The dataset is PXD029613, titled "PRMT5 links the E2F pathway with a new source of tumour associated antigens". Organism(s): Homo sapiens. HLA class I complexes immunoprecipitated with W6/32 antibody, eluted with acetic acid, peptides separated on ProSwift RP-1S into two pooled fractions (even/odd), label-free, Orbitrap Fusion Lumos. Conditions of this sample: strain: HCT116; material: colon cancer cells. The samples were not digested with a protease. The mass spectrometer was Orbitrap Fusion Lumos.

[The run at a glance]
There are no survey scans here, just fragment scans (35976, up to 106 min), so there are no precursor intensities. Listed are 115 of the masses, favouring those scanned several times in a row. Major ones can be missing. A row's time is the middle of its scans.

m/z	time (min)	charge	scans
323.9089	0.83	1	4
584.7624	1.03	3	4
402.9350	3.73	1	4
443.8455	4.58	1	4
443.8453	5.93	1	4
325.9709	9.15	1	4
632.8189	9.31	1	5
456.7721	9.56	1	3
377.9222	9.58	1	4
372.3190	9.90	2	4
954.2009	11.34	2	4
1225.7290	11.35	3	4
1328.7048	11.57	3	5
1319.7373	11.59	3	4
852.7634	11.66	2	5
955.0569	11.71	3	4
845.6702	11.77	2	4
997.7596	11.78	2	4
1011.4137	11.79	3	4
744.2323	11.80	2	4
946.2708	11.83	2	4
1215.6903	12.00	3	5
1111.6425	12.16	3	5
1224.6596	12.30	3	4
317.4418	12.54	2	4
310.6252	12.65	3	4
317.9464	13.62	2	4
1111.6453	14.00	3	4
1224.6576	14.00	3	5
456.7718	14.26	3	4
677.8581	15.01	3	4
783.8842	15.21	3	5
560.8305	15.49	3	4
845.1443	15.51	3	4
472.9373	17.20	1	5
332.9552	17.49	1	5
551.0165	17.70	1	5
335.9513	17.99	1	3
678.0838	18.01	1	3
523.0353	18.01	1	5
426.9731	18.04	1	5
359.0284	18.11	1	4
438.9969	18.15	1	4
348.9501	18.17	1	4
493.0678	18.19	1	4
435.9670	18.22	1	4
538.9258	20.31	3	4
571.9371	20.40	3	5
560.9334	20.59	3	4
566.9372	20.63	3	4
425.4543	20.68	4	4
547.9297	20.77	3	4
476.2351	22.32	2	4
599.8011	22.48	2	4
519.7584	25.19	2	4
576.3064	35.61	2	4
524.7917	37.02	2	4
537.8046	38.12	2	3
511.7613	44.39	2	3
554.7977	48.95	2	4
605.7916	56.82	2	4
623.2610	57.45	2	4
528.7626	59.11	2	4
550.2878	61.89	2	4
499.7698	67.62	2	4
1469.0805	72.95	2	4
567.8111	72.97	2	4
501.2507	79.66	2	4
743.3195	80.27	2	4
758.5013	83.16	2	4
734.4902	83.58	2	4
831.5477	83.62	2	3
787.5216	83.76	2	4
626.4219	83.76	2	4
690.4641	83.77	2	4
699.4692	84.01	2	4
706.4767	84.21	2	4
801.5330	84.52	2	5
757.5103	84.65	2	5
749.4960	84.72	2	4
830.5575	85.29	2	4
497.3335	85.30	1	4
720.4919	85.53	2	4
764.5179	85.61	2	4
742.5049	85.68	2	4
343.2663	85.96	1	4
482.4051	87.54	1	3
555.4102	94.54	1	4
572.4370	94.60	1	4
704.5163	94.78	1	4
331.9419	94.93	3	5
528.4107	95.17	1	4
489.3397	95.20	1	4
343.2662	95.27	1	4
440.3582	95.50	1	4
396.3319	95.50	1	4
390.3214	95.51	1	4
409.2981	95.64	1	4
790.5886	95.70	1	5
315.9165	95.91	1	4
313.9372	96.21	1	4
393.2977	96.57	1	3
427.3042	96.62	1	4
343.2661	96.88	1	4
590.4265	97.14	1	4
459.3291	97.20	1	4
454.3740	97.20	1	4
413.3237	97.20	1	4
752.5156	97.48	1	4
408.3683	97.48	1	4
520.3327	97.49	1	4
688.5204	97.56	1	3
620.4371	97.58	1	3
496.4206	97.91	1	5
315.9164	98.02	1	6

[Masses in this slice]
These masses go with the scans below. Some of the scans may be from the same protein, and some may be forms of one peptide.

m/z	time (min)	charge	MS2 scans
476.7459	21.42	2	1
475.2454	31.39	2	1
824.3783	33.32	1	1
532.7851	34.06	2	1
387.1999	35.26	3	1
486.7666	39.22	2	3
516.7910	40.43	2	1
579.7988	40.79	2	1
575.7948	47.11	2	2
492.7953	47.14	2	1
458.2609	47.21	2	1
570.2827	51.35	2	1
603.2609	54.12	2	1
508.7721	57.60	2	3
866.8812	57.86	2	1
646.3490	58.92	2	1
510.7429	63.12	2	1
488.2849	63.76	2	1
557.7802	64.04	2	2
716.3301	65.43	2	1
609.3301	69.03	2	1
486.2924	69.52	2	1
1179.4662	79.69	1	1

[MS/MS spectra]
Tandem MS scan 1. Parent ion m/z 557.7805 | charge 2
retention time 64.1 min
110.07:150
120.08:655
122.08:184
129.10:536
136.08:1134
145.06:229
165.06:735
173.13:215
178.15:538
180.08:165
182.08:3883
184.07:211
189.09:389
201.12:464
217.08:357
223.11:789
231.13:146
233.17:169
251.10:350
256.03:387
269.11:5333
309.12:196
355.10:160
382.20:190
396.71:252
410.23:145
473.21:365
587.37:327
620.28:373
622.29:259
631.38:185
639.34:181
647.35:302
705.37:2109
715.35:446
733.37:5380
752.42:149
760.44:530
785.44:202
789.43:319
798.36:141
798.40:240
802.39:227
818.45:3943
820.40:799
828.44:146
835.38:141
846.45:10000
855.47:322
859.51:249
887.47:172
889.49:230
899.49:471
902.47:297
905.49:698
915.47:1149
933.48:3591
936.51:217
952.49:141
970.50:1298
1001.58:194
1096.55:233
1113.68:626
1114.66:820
Candidates:
- GSDGRFLISY (99%)
Source protein: Phosphatidylinositol 5-phosphate 4-kinase type-2 gamma (PIP4K2C, Q8TBX8)
Annotated peaks:
- 120.08: immonium F
- 136.08: immonium Y
- 145.06: b2
- 173.13: IS-CO internal
- 182.08: y1
- 201.12: IS internal
- 251.10: y2-H2O
- 269.11: y2
- 382.20: y3
- 473.21: b5
- 620.28: b6
- 705.37: a7
- 715.35: b7-H2O
- 733.37: b7
- 818.45: a8
- 828.44: b8-H2O
- 846.45: b8
- 855.47: y7
- 905.49: a9
- 915.47: b9-H2O
- 933.48: b9
- 952.49: y8-H2O
- 970.50: y8

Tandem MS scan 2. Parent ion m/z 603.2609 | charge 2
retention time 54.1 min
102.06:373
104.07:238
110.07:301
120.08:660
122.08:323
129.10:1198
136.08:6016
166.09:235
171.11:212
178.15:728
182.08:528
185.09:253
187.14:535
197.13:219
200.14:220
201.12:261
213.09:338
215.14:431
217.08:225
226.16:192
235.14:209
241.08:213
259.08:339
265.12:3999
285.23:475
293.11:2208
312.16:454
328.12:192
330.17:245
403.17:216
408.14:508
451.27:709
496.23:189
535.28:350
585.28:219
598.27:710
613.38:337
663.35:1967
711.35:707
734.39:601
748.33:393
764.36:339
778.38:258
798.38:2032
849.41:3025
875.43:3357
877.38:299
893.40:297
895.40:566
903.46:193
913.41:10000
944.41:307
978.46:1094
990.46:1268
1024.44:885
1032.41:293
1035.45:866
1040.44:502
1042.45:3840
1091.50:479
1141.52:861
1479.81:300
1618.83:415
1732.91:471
Candidates:
- YEDSLREM(ox)F (99%)
Source protein: Paired amphipathic helix protein Sin3a (SIN3A, Q96ST3)
Annotated peaks:
- 102.06: immonium E
- 120.08: immonium F
- 136.08: immonium Y
- 166.09: y1
- 201.12: SL internal
- 265.12: a2
- 293.11: b2
- 408.14: b3
- 598.27: y4
- 711.35: y5
- 734.39: y6-CH4SO
- 764.36: b6
- 798.38: y6
- 849.41: y7-CH4SO
- 893.40: b7
- 895.40: y7-H2O
- 913.41: y7
- 978.46: y8-CH4SO
- 1024.44: y8-H2O
- 1040.44: b8
- 1042.45: y8

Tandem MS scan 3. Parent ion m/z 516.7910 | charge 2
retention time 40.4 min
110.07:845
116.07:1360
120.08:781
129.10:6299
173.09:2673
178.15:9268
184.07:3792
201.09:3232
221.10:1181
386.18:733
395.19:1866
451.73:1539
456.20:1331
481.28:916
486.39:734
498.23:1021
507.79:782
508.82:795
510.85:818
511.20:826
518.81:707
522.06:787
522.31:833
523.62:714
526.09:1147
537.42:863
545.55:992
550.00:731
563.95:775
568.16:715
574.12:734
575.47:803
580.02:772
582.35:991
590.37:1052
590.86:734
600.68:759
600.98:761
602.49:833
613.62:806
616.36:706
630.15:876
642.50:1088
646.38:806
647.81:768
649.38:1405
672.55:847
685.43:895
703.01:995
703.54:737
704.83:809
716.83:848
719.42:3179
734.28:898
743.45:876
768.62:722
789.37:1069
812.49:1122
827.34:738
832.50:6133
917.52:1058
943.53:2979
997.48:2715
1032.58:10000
Candidates:
- AELEKLKMA (99%)
Source protein: Homeobox protein MSX-1 (MSX1, P28360) (or a close relative)
Annotated peaks:
- 173.09: a2
- 201.09: b2
- 221.10: y2
- 481.28: y8++
- 507.79: prec-H2O++
- 590.37: y5
- 719.42: y6
- 812.49: b7
- 832.50: y7
- 943.53: b8
- 1032.58: prec

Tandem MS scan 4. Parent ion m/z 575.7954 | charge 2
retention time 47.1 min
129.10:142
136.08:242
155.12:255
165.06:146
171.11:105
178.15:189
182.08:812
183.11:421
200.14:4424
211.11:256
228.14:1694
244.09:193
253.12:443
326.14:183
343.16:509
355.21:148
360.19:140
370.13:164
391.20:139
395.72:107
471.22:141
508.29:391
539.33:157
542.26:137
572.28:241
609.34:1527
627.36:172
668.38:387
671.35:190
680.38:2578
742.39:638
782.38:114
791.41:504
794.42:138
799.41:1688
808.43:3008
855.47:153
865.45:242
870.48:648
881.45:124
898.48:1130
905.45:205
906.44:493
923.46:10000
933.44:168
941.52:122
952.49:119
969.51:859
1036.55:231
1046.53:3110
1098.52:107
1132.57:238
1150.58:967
Candidates:
- NLDQATRVAY (99%)
Source protein: Structural maintenance of chromosomes protein 4 (SMC4, Q9NTJ3)
Annotated peaks:
- 136.08: immonium Y
- 171.11: VA internal
- 182.08: y1
- 200.14: a2
- 211.11: b2-NH3
- 228.14: b2
- 244.09: DQ internal
- 253.12: y2
- 326.14: b3-NH3
- 343.16: b3
- 391.20: b7-H2O++
- 395.72: y7-H2O++
- 471.22: b4
- 508.29: y4
- 542.26: b5
- 609.34: y5
- 680.38: y6
- 782.38: b7-NH3
- 791.41: y7-NH3
- 799.41: b7
- 808.43: y7
- 870.48: a8
- 881.45: b8-NH3
- 898.48: b8
- 905.45: y8-H2O
- 906.44: y8-NH3
- 923.46: y8
- 941.52: a9
- 952.49: b9-NH3
- 969.51: b9
- 1036.55: y9

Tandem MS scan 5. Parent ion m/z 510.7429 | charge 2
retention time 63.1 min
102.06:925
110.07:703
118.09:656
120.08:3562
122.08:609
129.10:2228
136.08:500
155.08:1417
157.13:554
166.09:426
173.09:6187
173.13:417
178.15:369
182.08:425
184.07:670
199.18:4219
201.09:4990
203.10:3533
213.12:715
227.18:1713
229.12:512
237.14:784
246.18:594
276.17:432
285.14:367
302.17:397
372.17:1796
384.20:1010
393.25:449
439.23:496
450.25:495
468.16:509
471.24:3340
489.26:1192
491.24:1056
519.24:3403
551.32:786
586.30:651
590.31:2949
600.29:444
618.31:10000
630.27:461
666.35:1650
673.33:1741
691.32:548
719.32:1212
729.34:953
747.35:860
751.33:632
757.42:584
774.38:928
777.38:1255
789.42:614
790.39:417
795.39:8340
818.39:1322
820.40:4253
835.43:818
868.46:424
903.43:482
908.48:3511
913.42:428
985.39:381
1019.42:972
Candidates:
- AEFSFHVPS (99%)
Source protein: Ester hydrolase C11orf54 (C11orf54, Q9H0W9)
Annotated peaks:
- 102.06: immonium E
- 110.07: immonium H
- 120.08: immonium F
- 173.09: a2
- 201.09: b2
- 203.10: y2
- 302.17: y3
- 372.17: SFH internal
- 384.20: FHV internal
- 439.23: y4
- 471.24: SFHV internal
- 519.24: FSFH internal
- 586.30: y5
- 673.33: y6
- 691.32: a6
- 719.32: b6
- 790.39: a7
- 818.39: b7
- 820.40: y7
Probably co-isolated: LLEDGTFKV (2+), giving y1 118.09, b2 227.18, y2 246.18, y3 393.25, y5 551.32, y6 666.35, y7 795.39, y8 908.48

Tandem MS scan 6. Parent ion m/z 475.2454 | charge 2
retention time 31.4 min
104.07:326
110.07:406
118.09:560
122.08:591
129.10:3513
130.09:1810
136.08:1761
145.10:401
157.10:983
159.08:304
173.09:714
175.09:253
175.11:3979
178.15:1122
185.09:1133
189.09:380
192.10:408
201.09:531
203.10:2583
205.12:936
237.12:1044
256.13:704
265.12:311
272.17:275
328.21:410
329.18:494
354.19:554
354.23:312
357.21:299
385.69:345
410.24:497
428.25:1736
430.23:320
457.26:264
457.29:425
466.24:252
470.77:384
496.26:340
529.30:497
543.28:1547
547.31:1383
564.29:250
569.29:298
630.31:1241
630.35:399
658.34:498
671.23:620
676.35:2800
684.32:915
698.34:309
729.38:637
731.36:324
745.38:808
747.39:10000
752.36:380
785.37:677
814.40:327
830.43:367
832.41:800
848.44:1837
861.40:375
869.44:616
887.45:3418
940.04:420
Candidates:
- TTAEKVDSV (99%)
Source protein: Paired amphipathic helix protein Sin3a (SIN3A, Q96ST3)
Annotated peaks:
- 118.09: y1
- 145.10: TA-CO internal
- 173.09: TA internal
- 175.11: a2
- 185.09: b2-H2O
- 201.09: AE internal
- 203.10: b2
- 205.12: y2
- 256.13: b3-H2O
- 329.18: AEK internal
- 357.21: EKV internal
- 428.25: AEKV internal
- 430.23: TAEK internal
- 466.24: prec-H2O++
- 529.30: y5-H2O
- 547.31: y5
- 630.35: b6
- 658.34: y6-H2O
- 676.35: y6
- 729.38: y7-H2O
- 745.38: b7
- 747.39: y7
- 814.40: b8-H2O
- 830.43: y8-H2O
- 832.41: b8
- 848.44: y8

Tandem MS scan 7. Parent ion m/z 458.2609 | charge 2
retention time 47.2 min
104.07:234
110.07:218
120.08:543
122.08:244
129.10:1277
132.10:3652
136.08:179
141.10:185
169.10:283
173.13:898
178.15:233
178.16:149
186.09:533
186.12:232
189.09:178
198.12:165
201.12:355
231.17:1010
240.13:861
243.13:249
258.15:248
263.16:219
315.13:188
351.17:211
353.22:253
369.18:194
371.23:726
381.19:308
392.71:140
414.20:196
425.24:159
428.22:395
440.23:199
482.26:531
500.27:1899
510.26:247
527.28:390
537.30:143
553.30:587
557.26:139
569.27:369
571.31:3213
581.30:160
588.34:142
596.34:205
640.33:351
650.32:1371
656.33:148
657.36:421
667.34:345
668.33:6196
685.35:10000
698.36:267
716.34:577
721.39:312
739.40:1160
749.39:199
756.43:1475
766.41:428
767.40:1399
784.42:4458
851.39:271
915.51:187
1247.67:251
Candidates:
- KELEANVL (99%)
Source protein: Structural maintenance of chromosomes protein 4 (SMC4, Q9NTJ3)
Annotated peaks:
- 132.10: y1
- 186.09: AN internal
- 231.17: y2
- 240.13: b2-H2O
- 243.13: EL internal
- 258.15: b2
- 315.13: EAN internal
- 353.22: b3-H2O
- 371.23: b3
- 392.71: b7++
- 414.20: EANV internal
- 428.22: LEAN internal
- 482.26: b4-H2O
- 500.27: b4
- 527.28: y5-H2O
- 553.30: b5-H2O
- 571.31: b5
- 657.36: a6
- 667.34: b6-H2O
- 668.33: b6-NH3
- 685.35: b6
- 756.43: a7
- 766.41: b7-H2O
- 767.40: b7-NH3
- 784.42: b7

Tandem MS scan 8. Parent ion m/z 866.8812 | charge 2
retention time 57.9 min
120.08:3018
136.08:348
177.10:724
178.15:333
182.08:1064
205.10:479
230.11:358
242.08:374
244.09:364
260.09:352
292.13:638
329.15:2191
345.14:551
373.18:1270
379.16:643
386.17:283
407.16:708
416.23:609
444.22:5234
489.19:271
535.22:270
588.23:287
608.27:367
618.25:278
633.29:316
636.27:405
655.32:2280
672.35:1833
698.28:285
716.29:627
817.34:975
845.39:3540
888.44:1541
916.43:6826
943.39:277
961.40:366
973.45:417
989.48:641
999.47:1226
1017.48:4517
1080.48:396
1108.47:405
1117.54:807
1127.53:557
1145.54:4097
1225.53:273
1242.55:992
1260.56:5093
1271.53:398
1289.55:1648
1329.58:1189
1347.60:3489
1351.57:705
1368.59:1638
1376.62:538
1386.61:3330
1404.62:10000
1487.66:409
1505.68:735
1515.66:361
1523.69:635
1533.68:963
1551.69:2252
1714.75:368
Candidates: no peptide assigned

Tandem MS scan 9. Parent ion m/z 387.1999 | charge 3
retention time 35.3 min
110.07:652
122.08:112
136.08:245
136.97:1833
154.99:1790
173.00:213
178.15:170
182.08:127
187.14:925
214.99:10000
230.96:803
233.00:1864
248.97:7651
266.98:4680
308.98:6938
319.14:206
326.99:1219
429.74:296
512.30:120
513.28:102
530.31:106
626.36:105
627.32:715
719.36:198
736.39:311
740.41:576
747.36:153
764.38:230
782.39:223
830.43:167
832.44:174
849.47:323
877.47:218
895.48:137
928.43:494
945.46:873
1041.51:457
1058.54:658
Candidates:
- TLDRQLNHY (90%)
Source protein: E3 SUMO-protein ligase NSE2 (NSMCE2, Q96MF7)
Annotated peaks:
- 110.07: immonium H
- 136.08: immonium Y
- 182.08: y1
- 187.14: a2
- 319.14: y2
- 830.43: y6
- 928.43: y7-NH3
- 945.46: y7
- 1041.51: y8-NH3
- 1058.54: y8

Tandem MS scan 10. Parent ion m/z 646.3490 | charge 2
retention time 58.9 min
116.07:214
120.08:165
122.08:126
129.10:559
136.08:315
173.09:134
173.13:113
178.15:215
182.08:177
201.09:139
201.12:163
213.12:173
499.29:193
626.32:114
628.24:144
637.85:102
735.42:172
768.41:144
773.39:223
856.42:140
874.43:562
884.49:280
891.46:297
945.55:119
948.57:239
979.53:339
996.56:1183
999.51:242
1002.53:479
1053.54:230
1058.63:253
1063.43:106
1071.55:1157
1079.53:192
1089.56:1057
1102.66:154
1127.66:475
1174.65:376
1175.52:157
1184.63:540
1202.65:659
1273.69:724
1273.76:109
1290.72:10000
Candidates: not identified

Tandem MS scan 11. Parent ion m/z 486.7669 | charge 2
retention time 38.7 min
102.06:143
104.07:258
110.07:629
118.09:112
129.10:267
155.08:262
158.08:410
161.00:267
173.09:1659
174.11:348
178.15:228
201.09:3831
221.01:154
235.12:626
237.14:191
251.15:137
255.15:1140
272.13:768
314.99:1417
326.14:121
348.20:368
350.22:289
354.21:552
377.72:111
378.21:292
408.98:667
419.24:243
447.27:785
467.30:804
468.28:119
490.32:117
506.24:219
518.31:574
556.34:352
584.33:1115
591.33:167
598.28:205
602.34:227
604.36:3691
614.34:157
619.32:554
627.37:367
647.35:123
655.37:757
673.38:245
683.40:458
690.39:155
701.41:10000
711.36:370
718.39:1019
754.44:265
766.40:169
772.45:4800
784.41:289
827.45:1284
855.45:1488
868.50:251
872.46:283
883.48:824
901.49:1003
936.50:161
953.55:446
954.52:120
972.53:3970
Candidates:
- AEAPHLVHV (99%)
Source protein: Alpha-L-iduronidase (IDUA, P35475)
Annotated peaks:
- 102.06: immonium E
- 110.07: immonium H
- 118.09: y1
- 173.09: a2
- 201.09: b2
- 235.12: PH internal
- 237.14: y2-H2O
- 251.15: HL internal
- 255.15: y2
- 272.13: b3
- 348.20: PHL internal
- 350.22: HLV internal
- 354.21: y3
- 419.24: APHL internal
- 447.27: PHLV internal
- 467.30: y4
- 506.24: b5
- 584.33: PHLVH internal
- 591.33: a6
- 604.36: y5
- 619.32: b6
- 690.39: a7
- 701.41: y6
- 718.39: b7
- 772.45: y7
- 827.45: a8
- 855.45: b8
- 883.48: y8-H2O
- 901.49: y8
- 972.53: prec

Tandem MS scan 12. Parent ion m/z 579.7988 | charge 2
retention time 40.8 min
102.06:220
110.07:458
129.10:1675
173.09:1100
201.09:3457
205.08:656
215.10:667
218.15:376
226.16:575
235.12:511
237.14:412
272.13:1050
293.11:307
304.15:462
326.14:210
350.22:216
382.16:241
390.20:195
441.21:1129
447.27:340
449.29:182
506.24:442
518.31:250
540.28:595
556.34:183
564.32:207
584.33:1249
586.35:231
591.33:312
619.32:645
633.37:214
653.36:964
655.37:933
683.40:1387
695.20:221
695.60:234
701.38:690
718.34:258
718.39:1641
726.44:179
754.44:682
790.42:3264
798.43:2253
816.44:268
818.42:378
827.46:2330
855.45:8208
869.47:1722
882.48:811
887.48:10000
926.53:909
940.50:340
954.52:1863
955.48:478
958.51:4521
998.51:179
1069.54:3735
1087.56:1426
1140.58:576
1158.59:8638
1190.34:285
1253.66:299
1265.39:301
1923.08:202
Compared with scan 11, the neutral mass is about 186.06 Da heavier. Shared peaks include that scan's b2, b3, b5, b6, b7 and b8. Moved by the same mass: that scan's y1 to 304.15 (y3 here), y2 to 441.21 (y4 here), y3 to 540.28 (y5 here), y4 to 653.36 (y6 here), y5 to 790.42 (y7 here).
Candidates:
- AEAPHLVHVDA (99%)
Source protein: Alpha-L-iduronidase (IDUA, P35475)
Annotated peaks:
- 102.06: immonium E
- 110.07: immonium H
- 173.09: a2
- 201.09: b2
- 205.08: y2
- 215.10: VD internal
- 235.12: PH internal
- 237.14: VH internal
- 272.13: b3
- 304.15: y3
- 350.22: HLV internal
- 441.21: y4
- 447.27: PHLV internal
- 449.29: LVHV internal
- 506.24: b5
- 540.28: y5
- 584.33: PHLVH internal
- 591.33: a6
- 619.32: b6
- 653.36: y6
- 683.40: PHLVHV internal
- 718.39: b7
- 790.42: y7
- 827.46: a8
- 855.45: b8
- 869.47: y8-H2O
- 887.48: y8
- 926.53: a9
- 940.50: y9-H2O
- 954.52: b9
- 958.51: y9
- 1069.54: b10
- 1087.56: y10
- 1158.59: prec

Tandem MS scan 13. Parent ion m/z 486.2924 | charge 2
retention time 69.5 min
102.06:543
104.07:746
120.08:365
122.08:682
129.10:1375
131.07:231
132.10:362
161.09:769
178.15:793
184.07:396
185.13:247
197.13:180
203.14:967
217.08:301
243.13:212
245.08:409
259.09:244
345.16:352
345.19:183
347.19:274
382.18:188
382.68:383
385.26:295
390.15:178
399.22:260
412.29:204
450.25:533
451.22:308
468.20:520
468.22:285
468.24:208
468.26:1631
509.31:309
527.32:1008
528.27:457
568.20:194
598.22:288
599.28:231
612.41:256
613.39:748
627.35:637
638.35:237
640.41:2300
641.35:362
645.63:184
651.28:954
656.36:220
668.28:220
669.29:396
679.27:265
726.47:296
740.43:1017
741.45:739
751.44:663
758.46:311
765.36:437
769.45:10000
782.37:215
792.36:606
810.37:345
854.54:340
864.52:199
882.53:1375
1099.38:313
Candidates:
- KLGLDIEIA (95%)
Source protein: Keratin, type II cuticular Hb2 (KRT82, Q9NSB4) (or a close relative), a common contaminant
Annotated peaks:
- 102.06: immonium E
- 185.13: y2-H2O
- 203.14: y2
- 243.13: IE internal
- 399.22: LGLD internal
- 412.29: b4
- 509.31: b5-H2O
- 527.32: b5
- 612.41: a6
- 640.41: b6
- 741.45: a7
- 751.44: b7-H2O
- 769.45: b7
- 854.54: a8
- 864.52: b8-H2O
- 882.53: b8

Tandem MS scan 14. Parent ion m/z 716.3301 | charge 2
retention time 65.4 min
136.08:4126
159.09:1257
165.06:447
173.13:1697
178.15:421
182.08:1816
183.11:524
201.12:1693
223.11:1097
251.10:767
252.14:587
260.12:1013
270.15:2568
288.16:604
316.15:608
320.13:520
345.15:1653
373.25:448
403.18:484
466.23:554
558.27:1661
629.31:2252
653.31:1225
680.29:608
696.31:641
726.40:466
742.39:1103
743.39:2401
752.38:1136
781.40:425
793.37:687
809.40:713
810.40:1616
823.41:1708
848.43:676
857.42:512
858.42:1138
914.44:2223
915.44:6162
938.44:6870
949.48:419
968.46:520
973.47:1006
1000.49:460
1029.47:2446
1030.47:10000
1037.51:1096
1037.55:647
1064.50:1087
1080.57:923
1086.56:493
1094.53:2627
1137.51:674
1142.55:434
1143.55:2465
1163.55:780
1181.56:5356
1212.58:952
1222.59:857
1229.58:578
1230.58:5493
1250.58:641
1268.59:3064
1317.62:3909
Candidates:
- YSSGVDAVREWY (99%)
Source protein: Epithelial sodium channel subunit alpha (SCNN1A, P37088)
Annotated peaks:
- 136.08: immonium Y
- 159.09: immonium W
- 182.08: y1
- 223.11: a2
- 251.10: b2
- 320.13: b3-H2O
- 653.31: y4
- 680.29: b7
- 752.38: y5
- 823.41: y6
- 938.44: y7
- 1037.51: y8
- 1064.50: b10
- 1094.53: y9
- 1163.55: y10-H2O
- 1181.56: y10
- 1222.59: a11
- 1250.58: b11
- 1268.59: y11

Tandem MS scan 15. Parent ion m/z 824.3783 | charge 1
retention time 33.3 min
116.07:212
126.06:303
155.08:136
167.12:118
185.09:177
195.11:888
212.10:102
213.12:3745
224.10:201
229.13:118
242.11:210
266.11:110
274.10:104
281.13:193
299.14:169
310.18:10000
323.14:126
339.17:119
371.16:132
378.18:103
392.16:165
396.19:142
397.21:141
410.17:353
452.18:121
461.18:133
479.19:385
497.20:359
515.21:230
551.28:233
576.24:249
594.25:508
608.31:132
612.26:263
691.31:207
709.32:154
Candidates:
- SEGPGSPPP (99%)
Source protein: Inactive tyrosine-protein kinase 7 (PTK7, Q13308)
Annotated peaks:
- 116.07: y1
- 155.08: GP internal
- 185.09: SP internal
- 195.11: y2-H2O
- 212.10: GPG internal
- 213.12: y2
- 224.10: PGS-H2O internal
- 242.11: PGS internal
- 274.10: b3
- 299.14: GPGS internal
- 310.18: y3
- 339.17: PGSP internal
- 371.16: b4
- 397.21: y4
- 410.17: b5-H2O
- 497.20: b6-H2O
- 515.21: b6
- 551.28: y6
- 594.25: b7-H2O
- 608.31: y7
- 612.26: b7
- 691.31: b8-H2O
- 709.32: b8

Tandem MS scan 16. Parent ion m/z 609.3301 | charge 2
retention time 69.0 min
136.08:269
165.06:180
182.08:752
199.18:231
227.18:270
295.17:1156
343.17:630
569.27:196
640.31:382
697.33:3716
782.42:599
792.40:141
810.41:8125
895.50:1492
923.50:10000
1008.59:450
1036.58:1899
Candidates:
- RADPEAGLLLY (99%)
Source protein: DNA replication ATP-dependent helicase/nuclease DNA2 (DNA2, P51530)
Annotated peaks:
- 136.08: immonium Y
- 182.08: y1
- 199.18: LL-CO internal
- 227.18: LL internal
- 295.17: y2
- 343.17: b3
- 569.27: b5
- 640.31: b6
- 697.33: b7
- 782.42: a8
- 792.40: b8-H2O
- 810.41: b8
- 895.50: a9
- 923.50: b9
- 1008.59: a10
- 1036.58: b10

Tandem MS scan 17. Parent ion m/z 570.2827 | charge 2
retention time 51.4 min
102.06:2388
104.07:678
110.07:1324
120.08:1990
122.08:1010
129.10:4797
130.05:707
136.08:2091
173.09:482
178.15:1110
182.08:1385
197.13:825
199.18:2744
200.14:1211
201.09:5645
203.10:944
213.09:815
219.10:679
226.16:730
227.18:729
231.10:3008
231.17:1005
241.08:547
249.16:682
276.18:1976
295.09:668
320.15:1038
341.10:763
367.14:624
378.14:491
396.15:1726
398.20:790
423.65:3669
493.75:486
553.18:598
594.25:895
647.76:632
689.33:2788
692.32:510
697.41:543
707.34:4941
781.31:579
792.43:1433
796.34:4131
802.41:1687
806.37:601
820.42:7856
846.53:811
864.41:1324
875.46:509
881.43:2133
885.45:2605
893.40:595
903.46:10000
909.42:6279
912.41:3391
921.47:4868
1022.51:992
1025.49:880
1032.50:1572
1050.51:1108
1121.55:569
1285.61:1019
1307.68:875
Candidates:
- EEHPTLLTEA (99%)
Source protein: Actin, alpha skeletal muscle (ACTA1, P68133) (or a close relative)
Annotated peaks:
- 102.06: a1
- 110.07: immonium H
- 199.18: LL-CO internal
- 201.09: y2-H2O
- 219.10: y2
- 227.18: LL internal
- 231.10: a2
- 241.08: b2-H2O
- 320.15: y3
- 378.14: b3-H2O
- 396.15: b3
- 594.25: b5
- 689.33: b6-H2O
- 707.34: b6
- 792.43: a7
- 802.41: b7-H2O
- 820.42: b7
- 903.46: b8-H2O
- 921.47: b8
- 1032.50: b9-H2O
- 1050.51: b9

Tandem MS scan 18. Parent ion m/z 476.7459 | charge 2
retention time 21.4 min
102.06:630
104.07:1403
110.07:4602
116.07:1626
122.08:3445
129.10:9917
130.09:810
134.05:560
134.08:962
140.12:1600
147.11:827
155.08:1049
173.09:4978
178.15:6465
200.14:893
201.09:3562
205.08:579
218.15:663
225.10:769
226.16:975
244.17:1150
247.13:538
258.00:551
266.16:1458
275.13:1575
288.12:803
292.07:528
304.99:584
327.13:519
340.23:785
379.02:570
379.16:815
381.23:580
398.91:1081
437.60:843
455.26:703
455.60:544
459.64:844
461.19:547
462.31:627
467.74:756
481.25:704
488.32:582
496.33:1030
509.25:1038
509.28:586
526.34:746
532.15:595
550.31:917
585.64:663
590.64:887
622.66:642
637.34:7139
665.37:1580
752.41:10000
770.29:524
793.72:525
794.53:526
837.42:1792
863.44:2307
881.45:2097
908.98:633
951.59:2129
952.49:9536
Candidates:
- AESGVQHKP (99%)
Source protein: Ras-related protein Rab-14 (RAB14, P61106)
Annotated peaks:
- 102.06: immonium E
- 110.07: immonium H
- 116.07: y1
- 173.09: a2
- 201.09: b2
- 226.16: y2-H2O
- 244.17: y2
- 288.12: b3
- 327.13: b4-H2O
- 381.23: y3
- 467.74: prec-H2O++
- 509.28: y4
- 665.37: y6
- 752.41: y7
- 837.42: b8
- 863.44: y8-H2O
- 881.45: y8
- 952.49: prec

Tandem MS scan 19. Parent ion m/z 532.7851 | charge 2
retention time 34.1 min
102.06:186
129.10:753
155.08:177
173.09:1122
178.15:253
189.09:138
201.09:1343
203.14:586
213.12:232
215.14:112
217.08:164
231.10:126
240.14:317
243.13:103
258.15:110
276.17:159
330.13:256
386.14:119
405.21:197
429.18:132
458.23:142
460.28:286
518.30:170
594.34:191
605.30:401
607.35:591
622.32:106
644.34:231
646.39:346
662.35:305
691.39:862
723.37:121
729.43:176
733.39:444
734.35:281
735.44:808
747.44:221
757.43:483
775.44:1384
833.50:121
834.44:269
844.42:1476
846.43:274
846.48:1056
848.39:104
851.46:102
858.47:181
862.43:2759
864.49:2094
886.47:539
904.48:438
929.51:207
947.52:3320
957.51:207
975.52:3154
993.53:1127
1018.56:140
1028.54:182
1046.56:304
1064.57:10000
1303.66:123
Candidates:
- AEEKFKEIA (99%)
Source protein: DnaJ homolog subfamily B member 1 (DNAJB1, P25685) (or a close relative)
Annotated peaks:
- 102.06: immonium E
- 173.09: a2
- 201.09: b2
- 203.14: y2
- 215.14: EI-CO internal
- 240.14: EK-H2O internal
- 243.13: EI internal
- 258.15: EK internal
- 276.17: KF internal
- 330.13: b3
- 405.21: EKF internal
- 458.23: b4
- 460.28: y4
- 518.30: FKEI internal
- 605.30: b5
- 607.35: y5
- 733.39: b6
- 735.44: y6
- 834.44: a7
- 844.42: b7-H2O
- 846.48: y7-H2O
- 862.43: b7
- 864.49: y7
- 947.52: a8
- 957.51: b8-H2O
- 975.52: b8
- 993.53: y8
- 1064.57: prec

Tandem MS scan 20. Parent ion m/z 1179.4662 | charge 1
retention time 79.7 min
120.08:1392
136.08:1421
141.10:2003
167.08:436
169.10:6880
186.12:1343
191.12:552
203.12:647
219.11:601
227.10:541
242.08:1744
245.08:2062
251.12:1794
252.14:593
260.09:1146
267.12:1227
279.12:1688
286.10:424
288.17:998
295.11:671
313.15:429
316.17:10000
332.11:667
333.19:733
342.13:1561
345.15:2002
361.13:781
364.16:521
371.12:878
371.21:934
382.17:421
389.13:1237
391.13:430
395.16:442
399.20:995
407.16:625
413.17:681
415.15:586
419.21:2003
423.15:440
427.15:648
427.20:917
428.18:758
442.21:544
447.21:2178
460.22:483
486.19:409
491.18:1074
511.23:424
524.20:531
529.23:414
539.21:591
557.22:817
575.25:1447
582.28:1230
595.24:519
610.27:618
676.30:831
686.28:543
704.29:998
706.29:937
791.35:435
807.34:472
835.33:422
Candidates:
- GSDEPAFMYY (99%)
Source protein: Antizyme inhibitor 1 (AZIN1, O14977)
Annotated peaks:
- 120.08: immonium F
- 136.08: immonium Y
- 260.09: b3
- 345.15: y2
- 389.13: b4
- 486.19: b5
- 529.23: a6
- 539.21: b6-H2O
- 557.22: b6
- 676.30: a7
- 686.28: b7-H2O
- 704.29: b7
- 791.35: y6
- 807.34: a8
- 835.33: b8

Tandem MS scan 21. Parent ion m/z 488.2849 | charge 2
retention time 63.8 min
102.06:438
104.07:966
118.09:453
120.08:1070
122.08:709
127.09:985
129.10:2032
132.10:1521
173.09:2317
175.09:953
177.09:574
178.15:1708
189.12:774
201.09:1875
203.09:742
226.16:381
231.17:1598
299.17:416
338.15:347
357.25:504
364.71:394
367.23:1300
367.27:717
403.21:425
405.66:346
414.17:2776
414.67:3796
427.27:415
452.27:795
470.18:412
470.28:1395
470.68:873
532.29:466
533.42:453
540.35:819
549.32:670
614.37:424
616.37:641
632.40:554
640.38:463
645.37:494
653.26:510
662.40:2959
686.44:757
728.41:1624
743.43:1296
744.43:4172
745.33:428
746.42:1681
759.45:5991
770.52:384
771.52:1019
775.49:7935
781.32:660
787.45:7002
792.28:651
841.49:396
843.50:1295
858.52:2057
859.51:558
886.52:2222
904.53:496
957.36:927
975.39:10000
Candidates:
- AELLRGFVA (99%)
Source protein: Max dimerization protein 3 (MXD3, Q9BW11)
Annotated peaks:
- 102.06: immonium E
- 120.08: immonium F
- 173.09: a2
- 189.12: y2
- 201.09: b2
- 532.29: y5-NH3
- 549.32: y5
- 640.38: b6
- 645.37: y6-NH3
- 662.40: y6
- 759.45: a7
- 775.49: y7
- 787.45: b7
- 858.52: a8
- 886.52: b8
- 904.53: y8

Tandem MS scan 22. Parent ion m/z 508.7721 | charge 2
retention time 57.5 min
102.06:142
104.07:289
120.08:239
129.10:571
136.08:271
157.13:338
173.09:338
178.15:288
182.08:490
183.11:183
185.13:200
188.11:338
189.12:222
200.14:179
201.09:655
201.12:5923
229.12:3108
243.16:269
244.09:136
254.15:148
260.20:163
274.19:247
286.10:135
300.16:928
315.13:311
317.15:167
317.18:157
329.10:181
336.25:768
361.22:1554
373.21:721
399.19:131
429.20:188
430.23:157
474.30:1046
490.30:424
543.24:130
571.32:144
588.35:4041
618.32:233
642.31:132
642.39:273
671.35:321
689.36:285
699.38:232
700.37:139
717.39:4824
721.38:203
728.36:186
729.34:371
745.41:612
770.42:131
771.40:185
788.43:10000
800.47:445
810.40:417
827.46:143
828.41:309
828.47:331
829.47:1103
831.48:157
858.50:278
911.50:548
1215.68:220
Candidates:
- DLAEGRSAVV (90%)
- DLAEGRSVAV (5%)
Source protein: Guanine nucleotide-binding protein subunit beta-like protein 1 (GNB1L, Q9BYB4)
Annotated peaks for the leading candidate:
- 102.06: immonium E
- 157.13: LA-CO internal
- 173.09: AE-CO internal
- 185.13: LA internal
- 201.09: AE internal
- 201.12: a2
- 229.12: b2
- 300.16: b3
- 429.20: b4
- 571.32: y6-NH3
- 588.35: y6
- 699.38: y7-H2O
- 700.37: y7-NH3
- 717.39: y7
- 770.42: y8-H2O
- 771.40: y8-NH3
- 788.43: y8

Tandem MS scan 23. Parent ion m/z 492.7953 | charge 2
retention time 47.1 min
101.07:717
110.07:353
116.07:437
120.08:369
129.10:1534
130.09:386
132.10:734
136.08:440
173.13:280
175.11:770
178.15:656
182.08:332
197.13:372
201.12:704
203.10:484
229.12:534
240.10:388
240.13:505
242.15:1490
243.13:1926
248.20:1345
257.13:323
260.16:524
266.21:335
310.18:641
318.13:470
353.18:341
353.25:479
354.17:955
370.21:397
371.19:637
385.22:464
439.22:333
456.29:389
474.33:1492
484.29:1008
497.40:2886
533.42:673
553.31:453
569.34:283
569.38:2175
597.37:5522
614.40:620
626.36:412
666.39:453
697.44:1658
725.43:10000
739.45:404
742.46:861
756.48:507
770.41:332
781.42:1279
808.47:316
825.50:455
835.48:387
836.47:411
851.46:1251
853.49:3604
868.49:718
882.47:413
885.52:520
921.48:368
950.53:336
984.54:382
Candidates:
- VERVIQQL (99%)
Source protein: Glutamine--fructose-6-phosphate aminotransferase [isomerizing] 1 (GFPT1, Q06210) (or a close relative)
Annotated peaks:
- 101.07: immonium Q
- 132.10: y1
- 201.12: a2
- 229.12: b2
- 242.15: y2-H2O
- 243.13: y2-NH3
- 257.13: QQ internal
- 260.16: y2
- 370.21: y3-H2O
- 371.19: y3-NH3
- 385.22: b3
- 456.29: a4
- 484.29: b4
- 569.38: a5
- 597.37: b5
- 697.44: a6
- 725.43: b6
- 739.45: y6-NH3
- 756.48: y6
- 825.50: a7
- 835.48: b7-H2O
- 836.47: b7-NH3
- 853.49: b7
- 868.49: y7-NH3
- 885.52: y7

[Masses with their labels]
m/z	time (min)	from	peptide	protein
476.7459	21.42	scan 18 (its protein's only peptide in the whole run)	AESGVQHKP	RAB14 (rests on one peptide)
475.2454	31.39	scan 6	TTAEKVDSV	SIN3A
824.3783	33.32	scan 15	SEGPGSPPP	PTK7
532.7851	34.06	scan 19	AEEKFKEIA	DNAJB1 (or a close relative)
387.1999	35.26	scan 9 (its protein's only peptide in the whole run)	TLDRQLNHY	NSMCE2 (rests on one peptide)
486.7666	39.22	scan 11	AEAPHLVHV	IDUA
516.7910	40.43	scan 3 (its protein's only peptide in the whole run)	AELEKLKMA	MSX1 (or a close relative) (rests on one peptide)
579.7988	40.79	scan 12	AEAPHLVHVDA	IDUA
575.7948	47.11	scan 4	NLDQATRVAY	SMC4
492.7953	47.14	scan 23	VERVIQQL	GFPT1 (or a close relative)
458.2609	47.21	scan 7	KELEANVL	SMC4
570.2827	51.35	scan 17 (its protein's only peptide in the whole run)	EEHPTLLTEA	ACTA1 (or a close relative) (rests on one peptide)
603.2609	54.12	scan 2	YEDSLREM(ox)F	SIN3A
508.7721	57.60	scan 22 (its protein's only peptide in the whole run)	DLAEGRSAVV	GNB1L (rests on one peptide)
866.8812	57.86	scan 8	no label	-
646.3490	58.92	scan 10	no label	-
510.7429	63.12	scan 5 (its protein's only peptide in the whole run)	AEFSFHVPS	C11orf54 (rests on one peptide)
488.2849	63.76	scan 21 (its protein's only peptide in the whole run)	AELLRGFVA	MXD3 (rests on one peptide)
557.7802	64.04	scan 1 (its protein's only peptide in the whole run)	GSDGRFLISY	PIP4K2C (rests on one peptide)
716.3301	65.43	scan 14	YSSGVDAVREWY	SCNN1A
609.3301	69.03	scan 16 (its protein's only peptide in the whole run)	RADPEAGLLLY	DNA2 (rests on one peptide)
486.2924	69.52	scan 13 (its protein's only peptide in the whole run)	KLGLDIEIA	KRT82 (or a close relative), a contaminant (rests on one peptide)
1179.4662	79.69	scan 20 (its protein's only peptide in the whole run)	GSDEPAFMYY	AZIN1 (rests on one peptide)

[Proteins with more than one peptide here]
- Scans 2 and 6: 2 peptides of Paired amphipathic helix protein Sin3a (SIN3A, Q96ST3). These scans cover residues 392-400 and 979-987 of its 1273 residues.
- Scans 4 and 7: 2 peptides of Structural maintenance of chromosomes protein 4 (SMC4, Q9NTJ3). These scans cover residues 720-729 and 840-847 of its 1288 residues.
- Scans 11 and 12: 2 peptides of Alpha-L-iduronidase (IDUA, P35475). These scans cover residues 26-36 of its 653 residues.